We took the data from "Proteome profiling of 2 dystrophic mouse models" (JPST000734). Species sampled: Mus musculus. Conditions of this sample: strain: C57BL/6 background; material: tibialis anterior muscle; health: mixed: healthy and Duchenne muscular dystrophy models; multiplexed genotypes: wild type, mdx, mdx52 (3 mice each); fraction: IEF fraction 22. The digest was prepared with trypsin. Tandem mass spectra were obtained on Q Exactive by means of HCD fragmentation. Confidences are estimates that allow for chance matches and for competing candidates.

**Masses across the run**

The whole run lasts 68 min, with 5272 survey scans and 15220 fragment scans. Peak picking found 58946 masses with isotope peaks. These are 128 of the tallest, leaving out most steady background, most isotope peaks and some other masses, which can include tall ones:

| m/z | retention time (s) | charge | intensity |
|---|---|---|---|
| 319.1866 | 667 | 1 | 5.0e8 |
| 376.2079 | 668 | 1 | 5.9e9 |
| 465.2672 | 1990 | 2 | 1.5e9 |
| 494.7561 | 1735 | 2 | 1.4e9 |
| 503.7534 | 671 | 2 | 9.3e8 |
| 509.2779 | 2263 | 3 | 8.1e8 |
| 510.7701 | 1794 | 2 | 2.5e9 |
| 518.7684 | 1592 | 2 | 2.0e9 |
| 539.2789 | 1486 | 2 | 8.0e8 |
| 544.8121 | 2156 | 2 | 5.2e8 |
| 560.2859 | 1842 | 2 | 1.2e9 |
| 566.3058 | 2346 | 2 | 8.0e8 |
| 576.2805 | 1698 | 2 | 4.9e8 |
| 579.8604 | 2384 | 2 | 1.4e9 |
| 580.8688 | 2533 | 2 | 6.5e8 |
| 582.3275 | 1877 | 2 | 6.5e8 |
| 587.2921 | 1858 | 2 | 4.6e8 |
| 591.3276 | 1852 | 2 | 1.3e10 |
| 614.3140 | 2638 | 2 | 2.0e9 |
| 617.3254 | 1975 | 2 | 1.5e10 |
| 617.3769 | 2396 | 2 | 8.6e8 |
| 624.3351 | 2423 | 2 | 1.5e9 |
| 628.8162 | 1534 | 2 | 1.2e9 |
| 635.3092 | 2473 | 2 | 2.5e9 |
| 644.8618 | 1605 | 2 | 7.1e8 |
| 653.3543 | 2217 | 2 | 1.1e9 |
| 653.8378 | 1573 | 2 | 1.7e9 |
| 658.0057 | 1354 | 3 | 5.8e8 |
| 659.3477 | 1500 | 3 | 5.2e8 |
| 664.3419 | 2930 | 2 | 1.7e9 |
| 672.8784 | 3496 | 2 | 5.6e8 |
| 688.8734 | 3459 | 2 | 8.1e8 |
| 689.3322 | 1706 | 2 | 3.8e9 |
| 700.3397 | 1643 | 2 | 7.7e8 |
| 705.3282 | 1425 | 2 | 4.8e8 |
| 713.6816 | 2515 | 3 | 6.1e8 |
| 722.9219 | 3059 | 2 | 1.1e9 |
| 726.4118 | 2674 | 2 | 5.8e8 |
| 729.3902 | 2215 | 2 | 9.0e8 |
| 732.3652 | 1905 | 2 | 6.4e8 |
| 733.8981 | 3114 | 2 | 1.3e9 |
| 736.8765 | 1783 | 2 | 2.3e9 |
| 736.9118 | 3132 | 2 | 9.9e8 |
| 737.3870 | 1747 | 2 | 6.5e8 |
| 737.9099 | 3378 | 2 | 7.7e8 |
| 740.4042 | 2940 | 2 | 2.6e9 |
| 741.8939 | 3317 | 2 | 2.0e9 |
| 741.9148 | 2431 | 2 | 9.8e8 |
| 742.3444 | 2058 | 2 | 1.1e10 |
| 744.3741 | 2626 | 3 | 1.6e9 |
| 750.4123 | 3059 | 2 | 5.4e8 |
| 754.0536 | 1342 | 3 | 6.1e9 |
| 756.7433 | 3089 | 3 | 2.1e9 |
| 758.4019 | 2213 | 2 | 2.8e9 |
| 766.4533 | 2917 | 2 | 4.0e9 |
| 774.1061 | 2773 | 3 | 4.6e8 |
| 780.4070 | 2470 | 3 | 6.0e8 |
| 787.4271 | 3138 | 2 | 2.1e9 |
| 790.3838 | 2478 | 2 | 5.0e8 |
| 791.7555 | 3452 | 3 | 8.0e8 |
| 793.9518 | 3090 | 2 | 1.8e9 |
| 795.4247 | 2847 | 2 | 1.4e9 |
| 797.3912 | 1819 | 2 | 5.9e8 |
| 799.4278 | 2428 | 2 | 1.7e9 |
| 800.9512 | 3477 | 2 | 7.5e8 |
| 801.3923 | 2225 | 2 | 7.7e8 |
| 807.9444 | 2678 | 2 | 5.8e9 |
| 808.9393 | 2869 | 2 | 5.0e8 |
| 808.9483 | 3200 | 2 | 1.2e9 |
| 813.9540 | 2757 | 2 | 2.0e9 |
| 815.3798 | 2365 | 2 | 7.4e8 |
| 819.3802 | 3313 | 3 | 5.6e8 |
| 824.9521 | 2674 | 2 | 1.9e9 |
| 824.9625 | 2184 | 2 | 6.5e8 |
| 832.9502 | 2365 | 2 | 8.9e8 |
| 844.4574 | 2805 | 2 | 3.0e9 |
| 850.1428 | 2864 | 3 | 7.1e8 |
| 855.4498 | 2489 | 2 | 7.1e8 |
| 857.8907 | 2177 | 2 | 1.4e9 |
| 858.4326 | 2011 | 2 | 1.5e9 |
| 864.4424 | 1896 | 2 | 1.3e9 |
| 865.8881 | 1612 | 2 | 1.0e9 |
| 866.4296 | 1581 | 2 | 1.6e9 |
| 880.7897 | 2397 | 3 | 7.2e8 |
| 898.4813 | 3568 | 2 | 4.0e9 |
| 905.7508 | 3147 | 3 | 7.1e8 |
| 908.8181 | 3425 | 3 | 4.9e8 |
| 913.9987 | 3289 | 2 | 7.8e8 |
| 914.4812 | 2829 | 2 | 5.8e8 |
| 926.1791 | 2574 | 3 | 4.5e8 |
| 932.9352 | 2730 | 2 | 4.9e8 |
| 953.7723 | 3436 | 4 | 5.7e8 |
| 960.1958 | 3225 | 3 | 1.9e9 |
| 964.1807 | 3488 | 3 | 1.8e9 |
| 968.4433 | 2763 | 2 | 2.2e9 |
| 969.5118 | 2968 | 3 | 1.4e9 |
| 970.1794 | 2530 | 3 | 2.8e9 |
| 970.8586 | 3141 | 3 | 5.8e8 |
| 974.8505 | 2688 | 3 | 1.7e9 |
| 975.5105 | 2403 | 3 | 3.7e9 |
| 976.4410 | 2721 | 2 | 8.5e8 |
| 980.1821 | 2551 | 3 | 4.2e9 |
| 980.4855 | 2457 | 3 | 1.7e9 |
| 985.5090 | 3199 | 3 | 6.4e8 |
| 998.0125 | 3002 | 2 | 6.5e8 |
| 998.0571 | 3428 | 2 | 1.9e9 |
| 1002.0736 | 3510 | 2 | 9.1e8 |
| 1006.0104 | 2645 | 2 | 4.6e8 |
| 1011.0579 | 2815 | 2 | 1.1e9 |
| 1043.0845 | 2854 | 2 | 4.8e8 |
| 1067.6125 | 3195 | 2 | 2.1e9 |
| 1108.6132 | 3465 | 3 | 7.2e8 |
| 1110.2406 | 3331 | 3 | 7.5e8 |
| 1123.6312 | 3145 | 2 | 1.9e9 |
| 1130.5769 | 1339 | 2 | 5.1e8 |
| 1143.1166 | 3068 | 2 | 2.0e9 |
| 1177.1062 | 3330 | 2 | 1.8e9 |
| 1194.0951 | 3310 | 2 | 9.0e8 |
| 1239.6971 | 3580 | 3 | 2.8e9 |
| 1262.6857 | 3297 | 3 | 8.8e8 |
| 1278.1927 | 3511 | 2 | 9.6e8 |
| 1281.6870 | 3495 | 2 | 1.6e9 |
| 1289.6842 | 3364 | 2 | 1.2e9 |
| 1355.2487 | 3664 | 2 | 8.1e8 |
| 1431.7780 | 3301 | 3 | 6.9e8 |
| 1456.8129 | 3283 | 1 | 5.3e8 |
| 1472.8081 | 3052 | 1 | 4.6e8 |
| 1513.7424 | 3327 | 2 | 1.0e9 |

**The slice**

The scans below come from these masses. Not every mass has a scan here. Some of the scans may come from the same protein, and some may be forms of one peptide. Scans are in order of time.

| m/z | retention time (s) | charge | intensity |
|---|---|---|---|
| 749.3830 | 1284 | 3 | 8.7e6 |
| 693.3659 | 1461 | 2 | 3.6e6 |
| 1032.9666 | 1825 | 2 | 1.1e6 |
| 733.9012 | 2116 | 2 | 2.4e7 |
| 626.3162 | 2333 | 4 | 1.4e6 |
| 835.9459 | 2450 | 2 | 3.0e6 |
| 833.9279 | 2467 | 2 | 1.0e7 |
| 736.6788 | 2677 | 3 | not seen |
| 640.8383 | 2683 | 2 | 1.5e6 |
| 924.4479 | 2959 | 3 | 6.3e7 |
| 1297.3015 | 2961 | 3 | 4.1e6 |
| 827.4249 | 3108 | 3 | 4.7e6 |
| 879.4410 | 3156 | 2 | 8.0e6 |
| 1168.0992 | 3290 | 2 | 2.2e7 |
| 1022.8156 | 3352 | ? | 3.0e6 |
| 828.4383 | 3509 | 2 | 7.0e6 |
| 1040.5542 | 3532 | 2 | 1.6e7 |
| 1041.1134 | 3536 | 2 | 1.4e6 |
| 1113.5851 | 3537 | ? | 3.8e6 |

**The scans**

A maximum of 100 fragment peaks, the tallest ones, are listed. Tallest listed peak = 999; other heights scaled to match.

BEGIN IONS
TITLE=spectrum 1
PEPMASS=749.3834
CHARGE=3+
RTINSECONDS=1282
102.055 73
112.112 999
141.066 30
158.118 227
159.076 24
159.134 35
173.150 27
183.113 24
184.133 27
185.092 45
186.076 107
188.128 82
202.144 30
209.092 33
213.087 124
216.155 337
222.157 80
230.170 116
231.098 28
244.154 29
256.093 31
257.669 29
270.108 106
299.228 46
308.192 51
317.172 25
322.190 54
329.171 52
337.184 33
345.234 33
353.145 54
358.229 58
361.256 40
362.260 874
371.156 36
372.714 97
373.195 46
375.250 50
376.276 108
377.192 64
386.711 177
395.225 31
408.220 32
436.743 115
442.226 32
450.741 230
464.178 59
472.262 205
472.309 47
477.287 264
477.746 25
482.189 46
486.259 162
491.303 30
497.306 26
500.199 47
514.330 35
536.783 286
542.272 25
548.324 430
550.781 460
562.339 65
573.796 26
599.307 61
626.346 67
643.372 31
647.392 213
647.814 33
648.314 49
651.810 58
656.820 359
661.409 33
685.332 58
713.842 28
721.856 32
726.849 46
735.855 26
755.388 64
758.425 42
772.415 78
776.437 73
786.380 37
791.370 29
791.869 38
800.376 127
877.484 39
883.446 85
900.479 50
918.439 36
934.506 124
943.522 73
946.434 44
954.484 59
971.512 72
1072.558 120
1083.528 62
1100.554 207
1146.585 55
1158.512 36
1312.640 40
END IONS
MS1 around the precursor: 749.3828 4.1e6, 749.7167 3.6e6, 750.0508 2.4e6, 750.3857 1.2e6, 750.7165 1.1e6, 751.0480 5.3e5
Candidate: (tmt)-QREEQAEPDGTEVGDK(tmt)
P(correct): 75%
Alternative assignments: anything else (25%)
Ions assigned: [(376.276, "y1"), (491.303, "y2"), (548.324, "y3"), (647.392, "y4"), (776.437, "y5"), (877.484, "y6"), (934.506, "y7"), (1146.585, "y9"), (573.796, "y9(2+)"), (358.229, "b1"), (514.330, "b2"), (257.669, "b2(2+)"), (643.372, "b3"), (322.190, "b3(2+)"), (772.415, "b4"), (386.711, "b4(2+)"), (900.479, "b5"), (450.741, "b5(2+)"), (971.512, "b6"), (486.259, "b6(2+)"), (1100.554, "b7"), (550.781, "b7(2+)"), (599.307, "b8(2+)"), (1312.640, "b9"), (656.820, "b9(2+)"), (685.332, "b10(2+)"), (735.855, "b11(2+)"), (800.376, "b12(2+)"), (758.425, "y5-H2O"), (497.306, "b2-NH3"), (626.346, "b3-NH3"), (755.388, "b4-NH3"), (883.446, "b5-NH3"), (442.226, "b5-NH3(2+)"), (954.484, "b6-NH3"), (477.746, "b6-NH3(2+)"), (1083.528, "b7-NH3"), (542.272, "b7-NH3(2+)"), (647.814, "b9-H2O(2+)"), (648.314, "b9-NH3(2+)"), (726.849, "b11-H2O(2+)"), (791.370, "b12-H2O(2+)"), (791.869, "b12-NH3(2+)"), (943.522, "a6"), (1072.558, "a7"), (141.066, "internal GT-H2O"), (159.076, "internal GT"), (185.092, "internal PD-CO"), (213.087, "internal PD"), (231.098, "internal TE"), (270.108, "internal PDG"), (371.156, "internal PDGT"), (500.199, "internal PDGTE"), (102.055, "imm(E)"), (230.170, "tag ion")]

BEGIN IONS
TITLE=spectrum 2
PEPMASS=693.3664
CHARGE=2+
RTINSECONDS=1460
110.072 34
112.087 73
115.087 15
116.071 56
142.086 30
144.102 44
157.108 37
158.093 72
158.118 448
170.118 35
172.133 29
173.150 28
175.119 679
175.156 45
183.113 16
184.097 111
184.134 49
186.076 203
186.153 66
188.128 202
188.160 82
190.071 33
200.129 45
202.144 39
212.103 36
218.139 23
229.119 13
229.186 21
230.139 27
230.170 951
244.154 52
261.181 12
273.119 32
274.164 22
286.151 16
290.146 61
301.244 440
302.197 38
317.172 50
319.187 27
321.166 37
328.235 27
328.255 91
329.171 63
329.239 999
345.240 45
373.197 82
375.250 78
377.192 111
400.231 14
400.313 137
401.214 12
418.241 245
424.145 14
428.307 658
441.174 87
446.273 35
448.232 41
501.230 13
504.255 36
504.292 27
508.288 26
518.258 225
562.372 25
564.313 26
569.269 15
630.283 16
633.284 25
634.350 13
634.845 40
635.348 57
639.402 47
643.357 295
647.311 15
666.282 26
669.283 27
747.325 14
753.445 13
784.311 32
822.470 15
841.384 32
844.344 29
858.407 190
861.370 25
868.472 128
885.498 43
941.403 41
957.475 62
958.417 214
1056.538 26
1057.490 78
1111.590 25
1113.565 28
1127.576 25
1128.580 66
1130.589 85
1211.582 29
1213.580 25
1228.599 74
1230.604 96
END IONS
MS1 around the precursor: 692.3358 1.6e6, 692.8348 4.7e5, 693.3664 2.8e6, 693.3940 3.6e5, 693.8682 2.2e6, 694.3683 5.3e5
Candidate: (tmt)-VVPNNDK(succ)DR
P(correct): 90%
Protein: Filamin-C (Flnc, Q8VHX6)
Ions assigned: [(175.119, "y1"), (290.146, "y2"), (518.258, "y3"), (633.284, "y4"), (747.325, "y5"), (861.370, "y6"), (958.417, "y7"), (1057.490, "y8"), (329.239, "b1"), (428.307, "b2"), (639.402, "b4"), (753.445, "b5"), (868.472, "b6"), (157.108, "y1-H2O"), (158.093, "y1-NH3"), (273.119, "y2-NH3"), (501.230, "y3-NH3"), (844.344, "y6-NH3"), (941.403, "y7-NH3"), (301.244, "a1"), (400.313, "a2"), (212.103, "internal PN"), (441.174, "internal PNND"), (669.283, "internal PNNDK(succ)"), (784.311, "internal PNNDK(succ)D"), (112.087, "imm(R-NH3)"), (230.170, "tag ion")]

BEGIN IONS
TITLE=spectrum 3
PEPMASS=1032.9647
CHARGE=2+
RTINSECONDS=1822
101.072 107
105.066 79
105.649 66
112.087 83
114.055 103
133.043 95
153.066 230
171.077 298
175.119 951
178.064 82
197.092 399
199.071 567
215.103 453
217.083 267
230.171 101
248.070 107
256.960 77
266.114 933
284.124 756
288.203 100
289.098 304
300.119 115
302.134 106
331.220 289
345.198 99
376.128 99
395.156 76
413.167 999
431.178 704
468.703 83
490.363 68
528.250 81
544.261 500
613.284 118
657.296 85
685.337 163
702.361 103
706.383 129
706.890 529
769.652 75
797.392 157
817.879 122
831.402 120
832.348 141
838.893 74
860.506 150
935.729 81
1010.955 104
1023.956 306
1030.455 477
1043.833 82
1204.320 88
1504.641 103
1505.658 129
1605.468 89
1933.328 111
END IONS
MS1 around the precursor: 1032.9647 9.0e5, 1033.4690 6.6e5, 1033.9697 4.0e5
Candidate: (ac)-ATSELSC(cam)QVSEENQERR
P(correct): 99%
Protein: Telethonin (Tcap, O70548)
Ions assigned: [(175.119, "y1"), (331.220, "y2"), (702.361, "y5"), (831.402, "y6"), (817.879, "y13(2+)"), (114.055, "b1"), (215.103, "b2"), (302.134, "b3"), (431.178, "b4"), (544.261, "b5"), (685.337, "y5-NH3"), (1030.455, "y8-NH3"), (1504.641, "y12-NH3"), (197.092, "b2-H2O"), (284.124, "b3-H2O"), (413.167, "b4-H2O"), (613.284, "b6-H2O"), (1023.956, "p-H2O(2+)"), (199.071, "internal SE-H2O"), (217.083, "internal SE"), (248.070, "internal SC(cam)"), (289.098, "internal C(cam)Q"), (376.128, "internal SC(cam)Q"), (528.250, "internal NQER"), (101.072, "imm(Q)"), (112.087, "imm(R-NH3)"), (133.043, "imm(C(cam))")]

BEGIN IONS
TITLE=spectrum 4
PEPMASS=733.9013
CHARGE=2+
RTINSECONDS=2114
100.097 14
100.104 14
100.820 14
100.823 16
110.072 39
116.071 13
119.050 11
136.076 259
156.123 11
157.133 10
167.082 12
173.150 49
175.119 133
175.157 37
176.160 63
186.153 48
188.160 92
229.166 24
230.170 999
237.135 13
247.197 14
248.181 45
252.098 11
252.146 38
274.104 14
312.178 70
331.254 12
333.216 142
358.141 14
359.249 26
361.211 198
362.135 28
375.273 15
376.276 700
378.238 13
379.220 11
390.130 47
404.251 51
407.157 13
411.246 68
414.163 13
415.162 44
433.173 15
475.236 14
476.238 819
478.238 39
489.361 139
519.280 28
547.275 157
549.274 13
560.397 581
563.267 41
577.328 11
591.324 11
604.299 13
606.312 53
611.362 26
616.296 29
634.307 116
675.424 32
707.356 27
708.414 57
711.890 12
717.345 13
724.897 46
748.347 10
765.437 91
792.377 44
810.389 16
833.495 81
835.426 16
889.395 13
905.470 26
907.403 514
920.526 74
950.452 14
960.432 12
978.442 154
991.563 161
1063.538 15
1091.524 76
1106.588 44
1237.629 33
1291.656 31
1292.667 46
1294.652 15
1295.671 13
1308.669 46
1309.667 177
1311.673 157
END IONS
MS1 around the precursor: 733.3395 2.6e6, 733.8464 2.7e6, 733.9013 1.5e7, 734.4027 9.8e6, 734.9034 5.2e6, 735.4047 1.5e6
Candidate: (tmt)-MDASTGDAIK(tmt)
P(correct): 99%
Protein: Fermitin family homolog 2 (Fermt2, Q8CIB5)
Ions assigned: [(376.276, "y1"), (489.361, "y2"), (560.397, "y3"), (675.424, "y4"), (833.495, "y6"), (920.526, "y7"), (991.563, "y8"), (1106.588, "y9"), (361.211, "b1"), (476.238, "b2"), (547.275, "b3"), (634.307, "b4"), (792.377, "b6"), (907.403, "b7"), (978.442, "b8"), (1091.524, "b9"), (359.249, "y1-NH3"), (616.296, "b4-H2O"), (717.345, "b5-H2O"), (889.395, "b7-H2O"), (960.432, "b8-H2O"), (333.216, "a1"), (519.280, "a3"), (606.312, "a4"), (950.452, "a8"), (724.897, "p-H2O(2+)"), (274.104, "internal DAS"), (230.170, "tag ion")]

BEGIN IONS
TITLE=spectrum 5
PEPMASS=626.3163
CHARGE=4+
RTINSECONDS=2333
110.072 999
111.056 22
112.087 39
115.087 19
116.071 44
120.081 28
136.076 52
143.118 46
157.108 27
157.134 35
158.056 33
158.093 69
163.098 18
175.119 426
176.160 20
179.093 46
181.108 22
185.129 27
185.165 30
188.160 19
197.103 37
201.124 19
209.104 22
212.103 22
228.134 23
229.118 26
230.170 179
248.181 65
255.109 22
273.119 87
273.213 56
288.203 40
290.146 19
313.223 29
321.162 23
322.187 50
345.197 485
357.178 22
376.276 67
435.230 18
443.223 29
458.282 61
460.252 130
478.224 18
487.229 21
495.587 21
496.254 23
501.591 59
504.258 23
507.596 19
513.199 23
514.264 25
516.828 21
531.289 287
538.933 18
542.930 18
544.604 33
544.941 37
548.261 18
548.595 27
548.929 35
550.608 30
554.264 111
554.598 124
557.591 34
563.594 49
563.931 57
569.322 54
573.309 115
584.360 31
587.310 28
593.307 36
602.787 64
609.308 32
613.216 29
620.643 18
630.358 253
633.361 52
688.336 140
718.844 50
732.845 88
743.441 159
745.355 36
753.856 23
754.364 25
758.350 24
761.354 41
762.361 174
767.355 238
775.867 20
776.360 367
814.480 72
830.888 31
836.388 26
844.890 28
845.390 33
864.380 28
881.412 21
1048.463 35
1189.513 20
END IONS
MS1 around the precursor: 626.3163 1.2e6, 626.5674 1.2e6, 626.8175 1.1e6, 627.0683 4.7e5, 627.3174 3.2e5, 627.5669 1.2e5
Candidate: (tmt)-N(deam)IDDGTSDRPYSHALVAGIDR
P(correct): 99%
Protein: Large ribosomal subunit protein eL27 (Rpl27, P61358)
Ions assigned: [(175.119, "y1"), (290.146, "y2"), (460.252, "y4"), (531.289, "y5"), (630.358, "y6"), (743.441, "y7"), (814.480, "y8"), (345.197, "b1"), (458.282, "b2"), (573.309, "b3"), (688.336, "b4"), (745.355, "b5"), (1048.463, "b8"), (602.787, "b9(2+)"), (732.845, "b11(2+)"), (776.360, "b12(2+)"), (844.890, "b13(2+)"), (563.594, "b13(3+)"), (157.108, "y1-H2O"), (158.093, "y1-NH3"), (273.119, "y2-NH3"), (443.223, "y4-NH3"), (514.264, "y5-NH3"), (767.355, "b12-H2O(2+)"), (157.134, "internal AL-CO"), (181.108, "internal HA-CO"), (185.129, "internal AL"), (201.124, "internal ID-CO"), (209.104, "internal HA"), (228.134, "internal VAG"), (229.118, "internal ID"), (322.187, "internal HAL"), (357.178, "internal AGID"), (504.258, "internal RPYS"), (110.072, "imm(H)"), (112.087, "imm(R-NH3)"), (136.076, "imm(Y)"), (230.170, "tag ion"), (563.931, "b13(3+) iso1"), (845.390, "b13(2+) iso1")]

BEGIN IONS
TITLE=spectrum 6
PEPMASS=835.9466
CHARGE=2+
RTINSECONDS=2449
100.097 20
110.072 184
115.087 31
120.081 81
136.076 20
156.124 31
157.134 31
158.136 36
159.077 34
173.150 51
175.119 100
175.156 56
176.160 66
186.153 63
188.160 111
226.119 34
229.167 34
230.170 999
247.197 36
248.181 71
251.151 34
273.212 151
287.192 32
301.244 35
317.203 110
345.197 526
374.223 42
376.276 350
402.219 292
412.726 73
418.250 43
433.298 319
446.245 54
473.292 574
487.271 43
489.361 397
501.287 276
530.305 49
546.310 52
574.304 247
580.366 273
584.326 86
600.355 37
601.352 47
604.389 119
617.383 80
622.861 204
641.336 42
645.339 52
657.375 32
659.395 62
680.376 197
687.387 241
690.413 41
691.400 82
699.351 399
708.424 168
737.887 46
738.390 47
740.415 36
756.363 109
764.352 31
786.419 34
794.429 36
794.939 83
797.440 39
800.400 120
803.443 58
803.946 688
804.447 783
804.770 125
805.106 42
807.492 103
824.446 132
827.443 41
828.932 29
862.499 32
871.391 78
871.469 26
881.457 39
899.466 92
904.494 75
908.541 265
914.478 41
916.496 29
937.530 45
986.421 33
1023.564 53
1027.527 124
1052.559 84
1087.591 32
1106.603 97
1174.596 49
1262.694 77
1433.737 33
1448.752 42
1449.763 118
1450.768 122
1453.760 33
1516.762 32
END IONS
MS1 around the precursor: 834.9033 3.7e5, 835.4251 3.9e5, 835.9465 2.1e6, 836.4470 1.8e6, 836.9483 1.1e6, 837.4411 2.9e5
Candidate: (tmt)-N(deam)GVM(ox)DTVQFGK(tmt)
P(correct): 99%
Protein: MICOS complex subunit Mic27 (Apool, Q78IK4)
Ions assigned: [(376.276, "y1"), (433.298, "y2"), (580.366, "y3"), (708.424, "y4"), (807.492, "y5"), (908.541, "y6"), (1023.564, "y7"), (345.197, "b1"), (402.219, "b2"), (501.287, "b3"), (690.413, "y4-H2O"), (691.400, "y4-NH3"), (1106.603, "y8-CH4SO"), (1262.694, "y10-CH4SO"), (584.326, "b4-CH4SO"), (699.351, "b5-CH4SO"), (800.400, "b6-CH4SO"), (899.466, "b7-CH4SO"), (1027.527, "b8-CH4SO"), (1174.596, "b9-CH4SO"), (317.203, "a1"), (374.223, "a2"), (473.292, "a3"), (803.946, "p-CH4SO(2+)"), (120.081, "imm(F)"), (230.170, "tag ion"), (804.447, "p-CH4SO(2+) iso1")]

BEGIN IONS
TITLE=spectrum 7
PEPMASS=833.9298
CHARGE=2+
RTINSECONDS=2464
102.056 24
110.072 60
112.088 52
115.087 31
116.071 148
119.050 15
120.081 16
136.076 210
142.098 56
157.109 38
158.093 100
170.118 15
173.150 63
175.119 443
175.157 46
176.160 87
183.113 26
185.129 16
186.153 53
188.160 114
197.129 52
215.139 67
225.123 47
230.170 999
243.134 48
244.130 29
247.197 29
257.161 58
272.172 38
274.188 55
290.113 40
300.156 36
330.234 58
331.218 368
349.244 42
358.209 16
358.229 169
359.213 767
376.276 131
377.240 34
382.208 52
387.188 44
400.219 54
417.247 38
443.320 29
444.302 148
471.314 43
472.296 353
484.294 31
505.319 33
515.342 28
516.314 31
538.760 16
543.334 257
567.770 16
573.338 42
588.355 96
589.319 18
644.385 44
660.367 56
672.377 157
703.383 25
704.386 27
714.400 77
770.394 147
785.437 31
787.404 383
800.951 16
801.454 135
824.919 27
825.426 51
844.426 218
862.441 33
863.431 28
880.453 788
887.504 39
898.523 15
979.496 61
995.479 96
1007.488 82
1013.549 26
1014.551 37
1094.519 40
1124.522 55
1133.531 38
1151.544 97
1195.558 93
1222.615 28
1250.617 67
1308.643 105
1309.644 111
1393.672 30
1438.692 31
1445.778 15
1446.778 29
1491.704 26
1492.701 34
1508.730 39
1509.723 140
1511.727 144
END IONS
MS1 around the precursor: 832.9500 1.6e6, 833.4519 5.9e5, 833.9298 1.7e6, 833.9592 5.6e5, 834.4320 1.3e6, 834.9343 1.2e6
Candidate: (tmt)-ELAEDGYSGVE(me)VR
P(correct): 90%
Protein: Small ribosomal subunit protein uS3 (Rps3, P62908)
Ions assigned: [(175.119, "y1"), (274.188, "y2"), (417.247, "y3"), (516.314, "y4"), (573.338, "y5"), (660.367, "y6"), (880.453, "y8"), (995.479, "y9"), (1124.522, "y10"), (1195.558, "y11"), (1308.643, "y12"), (359.213, "b1"), (472.296, "b2"), (543.334, "b3"), (672.377, "b4"), (787.404, "b5"), (844.426, "b6"), (1007.488, "b7"), (1094.519, "b8"), (1151.544, "b9"), (1250.617, "b10"), (1393.672, "b11"), (157.109, "y1-H2O"), (158.093, "y1-NH3"), (257.161, "y2-NH3"), (400.219, "y3-NH3"), (862.441, "y8-H2O"), (863.431, "y8-NH3"), (1133.531, "b9-H2O"), (331.218, "a1"), (444.302, "a2"), (515.342, "a3"), (644.385, "a4"), (979.496, "a7"), (1222.615, "a10"), (824.919, "p-H2O(2+)"), (185.129, "internal LA"), (215.139, "internal VE(me)-CO"), (225.123, "internal VE(me)-H2O"), (243.134, "internal VE(me)"), (244.130, "internal SGV"), (300.156, "internal GVE(me)"), (387.188, "internal SGVE(me)"), (102.056, "imm(E)"), (112.088, "imm(R-NH3)"), (136.076, "imm(Y)"), (230.170, "tag ion"), (825.426, "p-H2O(2+) iso1"), (1309.644, "y12 iso1")]

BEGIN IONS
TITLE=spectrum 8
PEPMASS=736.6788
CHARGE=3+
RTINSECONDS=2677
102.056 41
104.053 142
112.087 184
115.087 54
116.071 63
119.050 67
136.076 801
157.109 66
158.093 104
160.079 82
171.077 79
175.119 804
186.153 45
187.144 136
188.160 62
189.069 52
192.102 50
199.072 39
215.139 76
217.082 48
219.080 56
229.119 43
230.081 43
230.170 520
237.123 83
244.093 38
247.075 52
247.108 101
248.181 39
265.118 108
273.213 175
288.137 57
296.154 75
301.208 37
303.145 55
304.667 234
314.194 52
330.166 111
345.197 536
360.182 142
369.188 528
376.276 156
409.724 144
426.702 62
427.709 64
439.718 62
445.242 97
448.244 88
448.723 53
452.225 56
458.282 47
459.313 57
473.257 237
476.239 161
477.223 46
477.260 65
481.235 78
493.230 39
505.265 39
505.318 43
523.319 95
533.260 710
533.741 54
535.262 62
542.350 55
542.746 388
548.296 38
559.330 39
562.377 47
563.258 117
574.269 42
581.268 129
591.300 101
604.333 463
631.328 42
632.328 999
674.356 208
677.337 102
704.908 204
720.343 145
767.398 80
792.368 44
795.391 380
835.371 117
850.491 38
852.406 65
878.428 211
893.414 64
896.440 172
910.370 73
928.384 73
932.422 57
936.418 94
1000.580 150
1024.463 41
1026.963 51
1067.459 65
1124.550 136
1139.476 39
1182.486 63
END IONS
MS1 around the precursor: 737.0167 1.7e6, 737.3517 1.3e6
Candidate: (tmt)-DMGVYTLDMTDENYRR
P(correct): 99%
Protein: Cell adhesion molecule CEACAM1 (Ceacam1, P31809)
Ions assigned: [(175.119, "y1"), (304.667, "y4(2+)"), (369.188, "y5(2+)"), (426.702, "y6(2+)"), (477.223, "y7(2+)"), (542.746, "y8(2+)"), (932.422, "y15(2+)"), (345.197, "b1"), (476.239, "b2"), (533.260, "b3"), (632.328, "b4"), (795.391, "b5"), (896.440, "b6"), (1124.550, "b8"), (157.109, "y1-H2O"), (158.093, "y1-NH3"), (314.194, "y2-NH3"), (477.260, "y3-NH3"), (591.300, "y4-NH3"), (296.154, "y4-NH3(2+)"), (720.343, "y5-NH3"), (360.182, "y5-H2O(2+)"), (835.371, "y6-NH3"), (936.418, "y7-NH3"), (1067.459, "y8-NH3"), (533.741, "y8-H2O(2+)"), (1182.486, "y9-NH3"), (878.428, "b6-H2O"), (448.244, "a2"), (505.265, "a3"), (604.333, "a4"), (767.398, "a5"), (187.144, "internal TL-CO"), (189.069, "internal MG"), (199.072, "internal TD-H2O"), (215.139, "internal TL"), (217.082, "internal TD"), (219.080, "internal DM-CO"), (229.119, "internal LD"), (237.123, "internal YT-CO"), (244.093, "internal EN"), (247.075, "internal DM"), (247.108, "internal YT-H2O"), (265.118, "internal YT"), (288.137, "internal MGV"), (330.166, "internal TLD"), (493.230, "internal YTLD"), (563.258, "internal ENYR"), (102.056, "imm(E)"), (104.053, "imm(M)"), (112.087, "imm(R-NH3)"), (136.076, "imm(Y)"), (230.170, "tag ion")]

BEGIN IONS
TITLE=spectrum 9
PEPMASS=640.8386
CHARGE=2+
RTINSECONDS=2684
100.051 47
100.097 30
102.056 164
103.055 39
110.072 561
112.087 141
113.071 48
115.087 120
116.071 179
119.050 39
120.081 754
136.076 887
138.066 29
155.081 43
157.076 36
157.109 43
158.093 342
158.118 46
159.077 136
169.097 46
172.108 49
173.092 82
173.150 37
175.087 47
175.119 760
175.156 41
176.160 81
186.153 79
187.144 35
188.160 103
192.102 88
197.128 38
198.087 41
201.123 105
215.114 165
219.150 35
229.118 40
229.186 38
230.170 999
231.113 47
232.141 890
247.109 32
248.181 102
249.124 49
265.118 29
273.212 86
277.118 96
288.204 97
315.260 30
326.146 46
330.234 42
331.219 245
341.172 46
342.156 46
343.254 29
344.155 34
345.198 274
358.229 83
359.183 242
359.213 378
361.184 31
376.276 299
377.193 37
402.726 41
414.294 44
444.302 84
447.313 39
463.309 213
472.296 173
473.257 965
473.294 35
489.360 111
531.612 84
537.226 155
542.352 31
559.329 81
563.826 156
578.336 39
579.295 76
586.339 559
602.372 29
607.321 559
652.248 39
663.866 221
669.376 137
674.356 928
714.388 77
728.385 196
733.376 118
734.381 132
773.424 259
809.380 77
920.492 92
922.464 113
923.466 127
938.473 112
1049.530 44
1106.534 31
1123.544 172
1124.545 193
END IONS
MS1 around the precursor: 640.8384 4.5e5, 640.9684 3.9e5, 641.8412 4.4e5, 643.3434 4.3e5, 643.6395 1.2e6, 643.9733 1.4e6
Candidate: (tmt)-EISDVFEGR
P(correct): 99%
Protein: Alpha-catulin (Ctnnal1, O88327)
Ions assigned: [(175.119, "y1"), (232.141, "y2"), (361.184, "y3"), (607.321, "y5"), (809.380, "y7"), (922.464, "y8"), (359.213, "b1"), (472.296, "b2"), (559.329, "b3"), (674.356, "b4"), (773.424, "b5"), (920.492, "b6"), (1049.530, "b7"), (157.109, "y1-H2O"), (158.093, "y1-NH3"), (215.114, "y2-NH3"), (344.155, "y3-NH3"), (331.219, "a1"), (444.302, "a2"), (102.056, "imm(E)"), (112.087, "imm(R-NH3)"), (120.081, "imm(F)"), (230.170, "tag ion"), (923.466, "y8 iso1")]

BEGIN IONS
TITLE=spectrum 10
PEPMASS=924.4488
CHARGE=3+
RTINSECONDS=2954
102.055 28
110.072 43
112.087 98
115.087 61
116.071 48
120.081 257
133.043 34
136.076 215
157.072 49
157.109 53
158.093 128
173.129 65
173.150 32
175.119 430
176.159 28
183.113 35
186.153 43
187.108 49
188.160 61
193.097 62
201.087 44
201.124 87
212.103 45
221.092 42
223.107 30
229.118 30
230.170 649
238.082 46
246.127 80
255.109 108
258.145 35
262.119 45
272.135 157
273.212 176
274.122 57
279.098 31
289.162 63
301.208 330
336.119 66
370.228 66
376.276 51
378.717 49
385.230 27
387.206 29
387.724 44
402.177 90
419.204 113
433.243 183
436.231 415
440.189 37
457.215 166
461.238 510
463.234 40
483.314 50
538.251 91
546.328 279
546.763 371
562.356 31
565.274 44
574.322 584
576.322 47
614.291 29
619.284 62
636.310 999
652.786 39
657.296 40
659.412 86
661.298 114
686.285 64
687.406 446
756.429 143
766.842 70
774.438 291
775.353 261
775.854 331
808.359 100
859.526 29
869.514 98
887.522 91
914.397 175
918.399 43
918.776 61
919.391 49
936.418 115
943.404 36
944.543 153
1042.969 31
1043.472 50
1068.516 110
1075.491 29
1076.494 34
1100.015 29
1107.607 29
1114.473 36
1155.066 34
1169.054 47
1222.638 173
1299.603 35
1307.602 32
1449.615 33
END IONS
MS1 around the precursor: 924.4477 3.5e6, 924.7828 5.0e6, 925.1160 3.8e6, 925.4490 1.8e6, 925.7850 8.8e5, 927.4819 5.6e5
Candidate: (tmt)-AC(cam)LISLGYDVENDRQGDAEFNR
P(correct): 99%
Protein: Alpha-actinin-4 (Actn4, P57780)
Ions assigned: [(175.119, "y1"), (289.162, "y2"), (436.231, "y3"), (565.274, "y4"), (636.310, "y5"), (808.359, "y7"), (936.418, "y8"), (546.763, "y9(2+)"), (661.298, "y11(2+)"), (775.353, "y13(2+)"), (914.397, "y15(2+)"), (1042.969, "y18(2+)"), (301.208, "b1"), (461.238, "b2"), (574.322, "b3"), (687.406, "b4"), (774.438, "b5"), (887.522, "b6"), (944.543, "b7"), (1107.607, "b8"), (1222.638, "b9"), (1068.516, "b17(2+)"), (157.109, "y1-H2O"), (158.093, "y1-NH3"), (272.135, "y2-NH3"), (419.204, "y3-NH3"), (619.284, "y5-NH3"), (918.399, "y8-H2O"), (919.391, "y8-NH3"), (1075.491, "y9-NH3"), (538.251, "y9-NH3(2+)"), (652.786, "y11-NH3(2+)"), (766.842, "y13-NH3(2+)"), (756.429, "b5-H2O"), (869.514, "b6-H2O"), (273.212, "a1"), (433.243, "a2"), (546.328, "a3"), (659.412, "a4"), (859.526, "a6"), (918.776, "p-NH3(3+)"), (173.129, "internal IS-CO"), (183.113, "internal IS-H2O"), (193.097, "internal GY-CO"), (201.087, "internal AE"), (201.124, "internal IS"), (221.092, "internal GY"), (229.118, "internal VE"), (246.127, "internal C(cam)L-CO"), (258.145, "internal SLG"), (262.119, "internal FN"), (274.122, "internal C(cam)L"), (279.098, "internal YD"), (336.119, "internal GYD"), (387.206, "internal C(cam)LI"), (457.215, "internal DRQG"), (102.055, "imm(E)"), (112.087, "imm(R-NH3)"), (120.081, "imm(F)"), (133.043, "imm(C(cam))"), (136.076, "imm(Y)"), (230.170, "tag ion"), (775.854, "y13(2+) iso1"), (1043.472, "y18(2+) iso1"), (1076.494, "y9-NH3 iso1")]

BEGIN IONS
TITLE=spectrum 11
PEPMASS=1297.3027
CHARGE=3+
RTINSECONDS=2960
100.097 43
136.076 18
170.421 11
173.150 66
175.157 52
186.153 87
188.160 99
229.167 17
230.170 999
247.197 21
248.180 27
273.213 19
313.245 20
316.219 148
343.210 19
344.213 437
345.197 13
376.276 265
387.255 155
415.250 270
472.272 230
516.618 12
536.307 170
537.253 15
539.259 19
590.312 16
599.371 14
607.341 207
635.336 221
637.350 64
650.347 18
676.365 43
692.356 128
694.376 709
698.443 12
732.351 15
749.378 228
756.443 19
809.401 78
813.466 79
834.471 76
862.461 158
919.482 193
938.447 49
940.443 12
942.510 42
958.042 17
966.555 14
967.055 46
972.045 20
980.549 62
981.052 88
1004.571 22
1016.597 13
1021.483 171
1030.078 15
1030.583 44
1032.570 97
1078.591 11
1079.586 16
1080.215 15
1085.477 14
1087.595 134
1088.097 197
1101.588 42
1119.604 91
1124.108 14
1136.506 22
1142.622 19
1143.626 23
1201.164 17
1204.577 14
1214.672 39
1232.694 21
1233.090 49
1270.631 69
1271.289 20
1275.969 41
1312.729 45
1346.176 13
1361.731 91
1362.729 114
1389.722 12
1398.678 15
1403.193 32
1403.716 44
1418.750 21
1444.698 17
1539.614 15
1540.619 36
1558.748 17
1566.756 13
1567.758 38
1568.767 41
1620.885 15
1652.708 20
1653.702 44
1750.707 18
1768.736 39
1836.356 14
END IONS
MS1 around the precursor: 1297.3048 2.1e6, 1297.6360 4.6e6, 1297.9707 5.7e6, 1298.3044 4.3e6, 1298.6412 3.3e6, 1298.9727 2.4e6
Candidate: (tmt)-NAGYGGLGLSIEGPSK(tmt)VDINC(cam)EDM(ox)EDGTC(cam)K(tmt)
P(correct): 99%
Protein: Filamin-C (Flnc, Q8VHX6)
Ions assigned: [(376.276, "y1"), (536.307, "y2"), (637.350, "y3"), (694.376, "y4"), (809.401, "y5"), (938.447, "y6"), (1085.477, "y7"), (344.213, "b1"), (415.250, "b2"), (472.272, "b3"), (635.336, "b4"), (692.356, "b5"), (749.378, "b6"), (862.461, "b7"), (919.482, "b8"), (1032.570, "b9"), (1119.604, "b10"), (1232.694, "b11"), (1361.731, "b12"), (1418.750, "b13"), (980.549, "b16(2+)"), (1030.078, "b17(2+)"), (1087.595, "b18(2+)"), (1201.164, "b20(2+)"), (676.365, "y4-H2O"), (1021.483, "y7-CH4SO"), (1136.506, "y8-CH4SO"), (1652.708, "y12-CH4SO"), (732.351, "b6-NH3"), (1101.588, "b10-H2O"), (1214.672, "b11-H2O"), (972.045, "b16-NH3(2+)"), (1078.591, "b18-H2O(2+)"), (316.219, "a1"), (387.255, "a2"), (607.341, "a4"), (834.471, "a7"), (1004.571, "a9"), (1275.969, "p-CH4SO(3+)"), (599.371, "internal GPSK(tmt)"), (756.443, "internal PSK(tmt)VD"), (136.076, "imm(Y)"), (230.170, "tag ion"), (981.052, "b16(2+) iso1"), (1088.097, "b18(2+) iso1"), (1362.729, "b12 iso1")]

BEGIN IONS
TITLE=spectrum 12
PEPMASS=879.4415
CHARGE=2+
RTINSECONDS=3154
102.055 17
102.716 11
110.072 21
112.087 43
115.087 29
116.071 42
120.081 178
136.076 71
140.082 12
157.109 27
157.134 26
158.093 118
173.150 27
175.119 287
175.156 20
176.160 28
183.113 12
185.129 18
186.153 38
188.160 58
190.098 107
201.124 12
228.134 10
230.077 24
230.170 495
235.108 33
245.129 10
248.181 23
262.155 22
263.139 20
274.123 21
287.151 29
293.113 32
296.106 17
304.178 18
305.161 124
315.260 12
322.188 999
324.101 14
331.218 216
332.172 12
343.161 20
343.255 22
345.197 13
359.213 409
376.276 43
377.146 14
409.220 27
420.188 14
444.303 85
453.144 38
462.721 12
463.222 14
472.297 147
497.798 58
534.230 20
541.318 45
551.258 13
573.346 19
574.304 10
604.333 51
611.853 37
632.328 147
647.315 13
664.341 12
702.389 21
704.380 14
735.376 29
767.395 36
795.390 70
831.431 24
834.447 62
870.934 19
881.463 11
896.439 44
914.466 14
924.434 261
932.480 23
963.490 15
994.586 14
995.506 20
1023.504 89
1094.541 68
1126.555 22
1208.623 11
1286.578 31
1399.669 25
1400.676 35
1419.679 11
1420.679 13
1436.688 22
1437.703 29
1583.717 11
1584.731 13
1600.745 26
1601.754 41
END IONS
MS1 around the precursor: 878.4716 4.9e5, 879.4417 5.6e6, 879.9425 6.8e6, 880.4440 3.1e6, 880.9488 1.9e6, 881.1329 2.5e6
Candidate: (tmt)-EIC(cam)YEVALNDFR
P(correct): 99%
Protein: Isoform 3 of Kinesin-like protein KIF1B (Kif1b, Q60575-3)
Ions assigned: [(175.119, "y1"), (322.188, "y2"), (551.258, "y4"), (664.341, "y5"), (735.376, "y6"), (834.447, "y7"), (963.490, "y8"), (1126.555, "y9"), (1286.578, "y10"), (1399.669, "y11"), (359.213, "b1"), (472.297, "b2"), (632.328, "b3"), (795.390, "b4"), (924.434, "b5"), (1023.504, "b6"), (1094.541, "b7"), (1436.688, "b10"), (157.109, "y1-H2O"), (158.093, "y1-NH3"), (304.178, "y2-H2O"), (305.161, "y2-NH3"), (420.188, "y3-NH3"), (534.230, "y4-NH3"), (647.315, "y5-NH3"), (1419.679, "b10-NH3"), (331.218, "a1"), (444.303, "a2"), (604.333, "a3"), (767.395, "a4"), (896.439, "a5"), (995.506, "a6"), (870.934, "p-NH3(2+)"), (157.134, "internal AL-CO"), (185.129, "internal AL"), (228.134, "internal LN"), (230.077, "internal ND"), (274.123, "internal IC(cam)"), (293.113, "internal YE"), (296.106, "internal C(cam)Y-CO"), (324.101, "internal C(cam)Y"), (343.161, "internal LND"), (377.146, "internal NDF"), (453.144, "internal C(cam)YE"), (463.222, "internal YEVA"), (102.055, "imm(E)"), (112.087, "imm(R-NH3)"), (120.081, "imm(F)"), (136.076, "imm(Y)"), (230.170, "tag ion"), (1400.676, "y11 iso1"), (1420.679, "b10-NH3 iso1"), (1437.703, "b10 iso1")]

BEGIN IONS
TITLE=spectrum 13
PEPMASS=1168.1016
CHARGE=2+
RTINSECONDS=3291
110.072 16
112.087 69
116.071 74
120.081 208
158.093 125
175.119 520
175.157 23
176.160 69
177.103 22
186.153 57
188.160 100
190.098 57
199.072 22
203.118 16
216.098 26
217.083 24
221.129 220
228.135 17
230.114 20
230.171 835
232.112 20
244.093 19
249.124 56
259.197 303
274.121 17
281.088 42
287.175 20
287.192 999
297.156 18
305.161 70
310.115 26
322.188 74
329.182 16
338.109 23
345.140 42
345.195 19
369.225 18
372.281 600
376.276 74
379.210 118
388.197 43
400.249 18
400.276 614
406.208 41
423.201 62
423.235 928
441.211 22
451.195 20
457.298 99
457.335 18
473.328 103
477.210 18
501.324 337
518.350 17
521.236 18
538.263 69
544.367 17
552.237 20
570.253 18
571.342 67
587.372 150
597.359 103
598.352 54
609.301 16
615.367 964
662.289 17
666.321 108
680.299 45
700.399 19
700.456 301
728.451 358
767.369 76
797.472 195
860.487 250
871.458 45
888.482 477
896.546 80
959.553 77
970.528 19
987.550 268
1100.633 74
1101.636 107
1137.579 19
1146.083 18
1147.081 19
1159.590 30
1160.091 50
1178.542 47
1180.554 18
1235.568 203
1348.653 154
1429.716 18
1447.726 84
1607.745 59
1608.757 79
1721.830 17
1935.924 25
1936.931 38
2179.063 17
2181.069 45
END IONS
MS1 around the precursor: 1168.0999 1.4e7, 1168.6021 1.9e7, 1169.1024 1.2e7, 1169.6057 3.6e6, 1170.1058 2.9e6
Candidate: (tmt)-GITNLC(cam)VIGGD(-h2o)GSLTGADTFR
P(correct): 75%
Alternative assignments: (tmt)-GITNLC(cam)VIGGDGS(-h2o)LTGADTFR (10%); anything else (15%)
Protein: ATP-dependent 6-phosphofructokinase, muscle type (Pfkm, P47857)
Ions assigned, taking the likeliest candidate: [(175.119, "y1"), (322.188, "y2"), (423.235, "y3"), (538.263, "y4"), (609.301, "y5"), (666.321, "y6"), (767.369, "y7"), (1178.542, "y12"), (1235.568, "y13"), (1348.653, "y14"), (1447.726, "y15"), (1607.745, "y16"), (1935.924, "y19"), (287.192, "b1"), (400.276, "b2"), (501.324, "b3"), (615.367, "b4"), (728.451, "b5"), (888.482, "b6"), (987.550, "b7"), (1100.633, "b8"), (158.093, "y1-NH3"), (305.161, "y2-NH3"), (406.208, "y3-NH3"), (521.236, "y4-NH3"), (1429.716, "y15-H2O"), (597.359, "b4-H2O"), (871.458, "b6-NH3"), (970.528, "b7-NH3"), (259.197, "a1"), (372.281, "a2"), (473.328, "a3"), (587.372, "a4"), (700.456, "a5"), (860.487, "a6"), (959.553, "a7"), (1159.590, "p-NH3(2+)"), (199.072, "internal DT-H2O"), (216.098, "internal TN"), (217.083, "internal DT"), (221.129, "internal TF-CO"), (228.135, "internal NL"), (230.114, "internal TGA"), (244.093, "internal GAD"), (249.124, "internal TF"), (274.121, "internal LC(cam)"), (329.182, "internal ITN"), (345.140, "internal TGAD"), (112.087, "imm(R-NH3)"), (120.081, "imm(F)"), (230.171, "tag ion"), (1160.091, "p-NH3(2+) iso1"), (1608.757, "y16 iso1"), (1936.931, "y19 iso1")]

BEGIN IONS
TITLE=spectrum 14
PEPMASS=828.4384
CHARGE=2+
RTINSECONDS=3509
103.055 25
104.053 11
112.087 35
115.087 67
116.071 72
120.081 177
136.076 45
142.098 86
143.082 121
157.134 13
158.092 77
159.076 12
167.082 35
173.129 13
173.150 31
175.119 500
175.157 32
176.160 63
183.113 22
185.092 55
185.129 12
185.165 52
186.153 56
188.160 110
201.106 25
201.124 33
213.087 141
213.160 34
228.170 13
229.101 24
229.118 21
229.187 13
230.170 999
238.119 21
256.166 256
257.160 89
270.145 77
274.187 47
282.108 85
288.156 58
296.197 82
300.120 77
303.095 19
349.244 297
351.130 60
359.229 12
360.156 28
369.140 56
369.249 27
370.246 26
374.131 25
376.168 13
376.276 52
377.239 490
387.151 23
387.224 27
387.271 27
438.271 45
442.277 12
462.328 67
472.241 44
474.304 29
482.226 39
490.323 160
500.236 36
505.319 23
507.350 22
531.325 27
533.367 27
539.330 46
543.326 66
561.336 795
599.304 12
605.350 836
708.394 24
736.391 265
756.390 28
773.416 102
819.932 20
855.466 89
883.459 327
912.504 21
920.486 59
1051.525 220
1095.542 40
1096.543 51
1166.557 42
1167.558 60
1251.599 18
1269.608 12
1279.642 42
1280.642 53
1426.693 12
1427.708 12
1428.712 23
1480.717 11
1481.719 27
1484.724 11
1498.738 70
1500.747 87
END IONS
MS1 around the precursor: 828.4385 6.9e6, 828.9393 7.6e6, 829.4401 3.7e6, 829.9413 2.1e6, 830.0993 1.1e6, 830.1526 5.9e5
Candidate: (tmt)-FIDMFPDSSLVR
P(correct): 99%
Protein: ATP-dependent RNA helicase SUPV3L1, mitochondrial (Supv3l1, Q80YD1)
Ions assigned: [(175.119, "y1"), (274.187, "y2"), (387.271, "y3"), (474.304, "y4"), (561.336, "y5"), (773.416, "y7"), (920.486, "y8"), (1051.525, "y9"), (1166.557, "y10"), (1279.642, "y11"), (377.239, "b1"), (490.323, "b2"), (605.350, "b3"), (736.391, "b4"), (883.459, "b5"), (1095.542, "b7"), (1269.608, "b9"), (158.092, "y1-NH3"), (257.160, "y2-NH3"), (370.246, "y3-NH3"), (543.326, "y5-H2O"), (756.390, "y7-NH3"), (1251.599, "b9-H2O"), (349.244, "a1"), (462.328, "a2"), (708.394, "a4"), (855.466, "a5"), (819.932, "p-NH3(2+)"), (173.129, "internal SL-CO"), (183.113, "internal SL-H2O"), (185.092, "internal PD-CO"), (185.165, "internal LV-CO"), (201.124, "internal SL"), (213.087, "internal PD"), (213.160, "internal LV"), (229.118, "internal ID"), (270.145, "internal SSL-H2O"), (282.108, "internal PDS-H2O"), (288.156, "internal SSL"), (300.120, "internal PDS"), (360.156, "internal IDM"), (376.168, "internal MFP"), (387.151, "internal PDSS"), (387.224, "internal SSLV"), (500.236, "internal PDSSL"), (599.304, "internal PDSSLV"), (104.053, "imm(M)"), (112.087, "imm(R-NH3)"), (120.081, "imm(F)"), (230.170, "tag ion"), (1096.543, "b7 iso1"), (1167.558, "y10 iso1"), (1280.642, "y11 iso1")]

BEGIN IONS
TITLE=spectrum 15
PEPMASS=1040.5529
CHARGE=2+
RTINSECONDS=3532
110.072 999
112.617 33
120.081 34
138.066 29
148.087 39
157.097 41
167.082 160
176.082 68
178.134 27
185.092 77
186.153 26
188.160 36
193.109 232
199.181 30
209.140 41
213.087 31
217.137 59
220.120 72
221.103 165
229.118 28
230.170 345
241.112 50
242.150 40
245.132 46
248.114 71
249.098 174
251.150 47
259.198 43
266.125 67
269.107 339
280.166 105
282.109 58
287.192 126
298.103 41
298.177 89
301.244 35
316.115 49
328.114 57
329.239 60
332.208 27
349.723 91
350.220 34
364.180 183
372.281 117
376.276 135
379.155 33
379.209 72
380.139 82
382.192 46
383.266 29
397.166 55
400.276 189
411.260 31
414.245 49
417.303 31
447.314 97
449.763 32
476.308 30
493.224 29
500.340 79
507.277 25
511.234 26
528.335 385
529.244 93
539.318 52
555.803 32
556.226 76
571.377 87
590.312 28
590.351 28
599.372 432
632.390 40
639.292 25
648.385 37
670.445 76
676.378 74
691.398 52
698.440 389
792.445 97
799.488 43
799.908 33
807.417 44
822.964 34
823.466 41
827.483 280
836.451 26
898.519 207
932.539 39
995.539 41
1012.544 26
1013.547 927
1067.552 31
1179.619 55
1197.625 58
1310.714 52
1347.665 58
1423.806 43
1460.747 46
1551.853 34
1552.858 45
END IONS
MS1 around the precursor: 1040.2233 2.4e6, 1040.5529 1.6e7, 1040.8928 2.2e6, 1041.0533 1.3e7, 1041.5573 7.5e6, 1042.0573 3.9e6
Candidate: (tmt)-GLQAVEADPSLLQHMLE
P(correct): 99%
Protein: Death domain-containing protein CRADD (Cradd, O88843)
Ions assigned: [(529.244, "y4"), (1067.552, "y9"), (287.192, "b1"), (400.276, "b2"), (528.335, "b3"), (599.372, "b4"), (698.440, "b5"), (827.483, "b6"), (898.519, "b7"), (1013.547, "b8"), (1197.625, "b10"), (1310.714, "b11"), (1423.806, "b12"), (1551.853, "b13"), (511.234, "y4-H2O"), (639.292, "y5-H2O"), (995.539, "b8-H2O"), (1179.619, "b10-H2O"), (836.451, "b14-NH3(2+)"), (259.198, "a1"), (372.281, "a2"), (500.340, "a3"), (571.377, "a4"), (670.445, "a5"), (799.488, "a6"), (157.097, "internal PS-CO"), (167.082, "internal PS-H2O"), (185.092, "internal PS"), (213.087, "internal DP"), (217.137, "internal ML-CO"), (229.118, "internal VE"), (241.112, "internal HM-CO"), (242.150, "internal LQ"), (245.132, "internal ML"), (266.125, "internal QH"), (269.107, "internal HM"), (280.166, "internal PSL-H2O"), (298.103, "internal EAD-H2O"), (298.177, "internal PSL"), (316.115, "internal EAD"), (379.209, "internal LQH"), (382.192, "internal HML"), (397.166, "internal QHM"), (411.260, "internal PSLL"), (539.318, "internal PSLLQ"), (676.378, "internal PSLLQH"), (110.072, "imm(H)"), (230.170, "tag ion"), (1552.858, "b13 iso1")]

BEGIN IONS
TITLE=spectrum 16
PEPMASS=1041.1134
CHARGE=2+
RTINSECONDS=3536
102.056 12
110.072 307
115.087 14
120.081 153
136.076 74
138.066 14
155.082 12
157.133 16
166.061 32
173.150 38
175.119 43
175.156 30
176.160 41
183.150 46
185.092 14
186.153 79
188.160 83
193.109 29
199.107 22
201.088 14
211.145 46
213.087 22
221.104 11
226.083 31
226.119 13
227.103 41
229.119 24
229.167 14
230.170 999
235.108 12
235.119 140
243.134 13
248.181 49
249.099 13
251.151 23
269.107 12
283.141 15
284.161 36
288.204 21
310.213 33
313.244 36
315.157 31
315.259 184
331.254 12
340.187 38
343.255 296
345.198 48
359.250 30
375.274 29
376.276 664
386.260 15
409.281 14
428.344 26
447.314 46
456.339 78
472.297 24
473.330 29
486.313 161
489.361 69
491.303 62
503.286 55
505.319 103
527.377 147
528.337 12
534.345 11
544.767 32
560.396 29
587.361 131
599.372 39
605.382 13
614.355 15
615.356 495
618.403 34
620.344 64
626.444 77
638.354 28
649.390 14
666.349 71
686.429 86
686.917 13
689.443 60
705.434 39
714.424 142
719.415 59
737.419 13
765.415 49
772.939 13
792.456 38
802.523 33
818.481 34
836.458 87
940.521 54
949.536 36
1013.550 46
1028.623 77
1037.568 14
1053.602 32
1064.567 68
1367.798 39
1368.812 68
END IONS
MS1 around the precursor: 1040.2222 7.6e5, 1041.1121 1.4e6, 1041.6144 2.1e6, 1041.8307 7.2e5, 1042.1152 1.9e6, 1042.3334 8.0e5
Candidate: (tmt)-IE(me)EVPELPLVVEDK(tmt)
P(correct): 80%
Alternative assignments: (tmt)-IEE(me)VPELPLVVEDK(tmt) (10%)
Protein: Large ribosomal subunit protein uL4 (Rpl4, Q9D8E6)
Ions assigned, taking the likeliest candidate: [(376.276, "y1"), (491.303, "y2"), (620.344, "y3"), (719.415, "y4"), (818.481, "y5"), (1028.623, "y7"), (1367.798, "y10"), (343.255, "b1"), (486.313, "b2"), (615.356, "b3"), (714.424, "b4"), (940.521, "b6"), (1053.602, "b7"), (359.250, "y1-NH3"), (315.259, "a1"), (587.361, "a3"), (686.429, "a4"), (310.213, "internal PLV"), (340.187, "internal PEL"), (409.281, "internal PLVV"), (649.390, "internal PELPLV"), (102.056, "imm(E)"), (230.170, "tag ion")]

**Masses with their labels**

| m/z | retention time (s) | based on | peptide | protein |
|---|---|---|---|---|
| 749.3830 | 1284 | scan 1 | (tmt)-QREEQAEPDGTEVGDK(tmt) (uncertain) | - |
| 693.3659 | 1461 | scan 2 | (tmt)-VVPNNDK(succ)DR | Flnc |
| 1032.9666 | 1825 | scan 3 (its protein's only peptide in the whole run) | (ac)-ATSELSC(cam)QVSEENQERR | Tcap (rests on one peptide) |
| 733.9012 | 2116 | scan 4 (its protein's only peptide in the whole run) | (tmt)-MDASTGDAIK(tmt) | Fermt2 (rests on one peptide) |
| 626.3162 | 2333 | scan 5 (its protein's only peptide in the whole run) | (tmt)-N(deam)IDDGTSDRPYSHALVAGIDR | Rpl27 (rests on one peptide) |
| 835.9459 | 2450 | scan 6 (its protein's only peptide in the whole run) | (tmt)-N(deam)GVM(ox)DTVQFGK(tmt) | Apool (rests on one peptide) |
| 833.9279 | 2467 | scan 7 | (tmt)-ELAEDGYSGVE(me)VR | Rps3 |
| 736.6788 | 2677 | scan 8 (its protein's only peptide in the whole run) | (tmt)-DMGVYTLDMTDENYRR | Ceacam1 (rests on one peptide) |
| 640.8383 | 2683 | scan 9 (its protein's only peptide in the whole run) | (tmt)-EISDVFEGR | Ctnnal1 (rests on one peptide) |
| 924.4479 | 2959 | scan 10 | (tmt)-AC(cam)LISLGYDVENDRQGDAEFNR | Actn4 |
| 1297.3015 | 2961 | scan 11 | (tmt)-NAGYGGLGLSIEGPSK(tmt)VDINC(cam)EDM(ox)EDGTC(cam)K(tmt) | Flnc |
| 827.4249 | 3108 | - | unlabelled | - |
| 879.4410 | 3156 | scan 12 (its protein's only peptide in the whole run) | (tmt)-EIC(cam)YEVALNDFR | Kif1b (rests on one peptide) |
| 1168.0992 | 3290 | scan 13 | (tmt)-GITNLC(cam)VIGGD(-h2o)GSLTGADTFR (site uncertain) | Pfkm |
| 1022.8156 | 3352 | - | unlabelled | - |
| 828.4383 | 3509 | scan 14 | (tmt)-FIDMFPDSSLVR | Supv3l1 |
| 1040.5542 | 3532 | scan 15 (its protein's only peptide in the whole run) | (tmt)-GLQAVEADPSLLQHMLE | Cradd (rests on one peptide) |
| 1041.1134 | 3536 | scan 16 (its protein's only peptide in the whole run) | (tmt)-IE(me)EVPELPLVVEDK(tmt) (site uncertain) | Rpl4 (rests on one peptide) |
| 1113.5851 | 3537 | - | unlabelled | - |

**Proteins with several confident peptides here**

- Scans 2 and 11: 2 peptides of Filamin-C (Flnc, Q8VHX6). These scans cover residues 327-335 and 2069-2098 of its 2726 residues.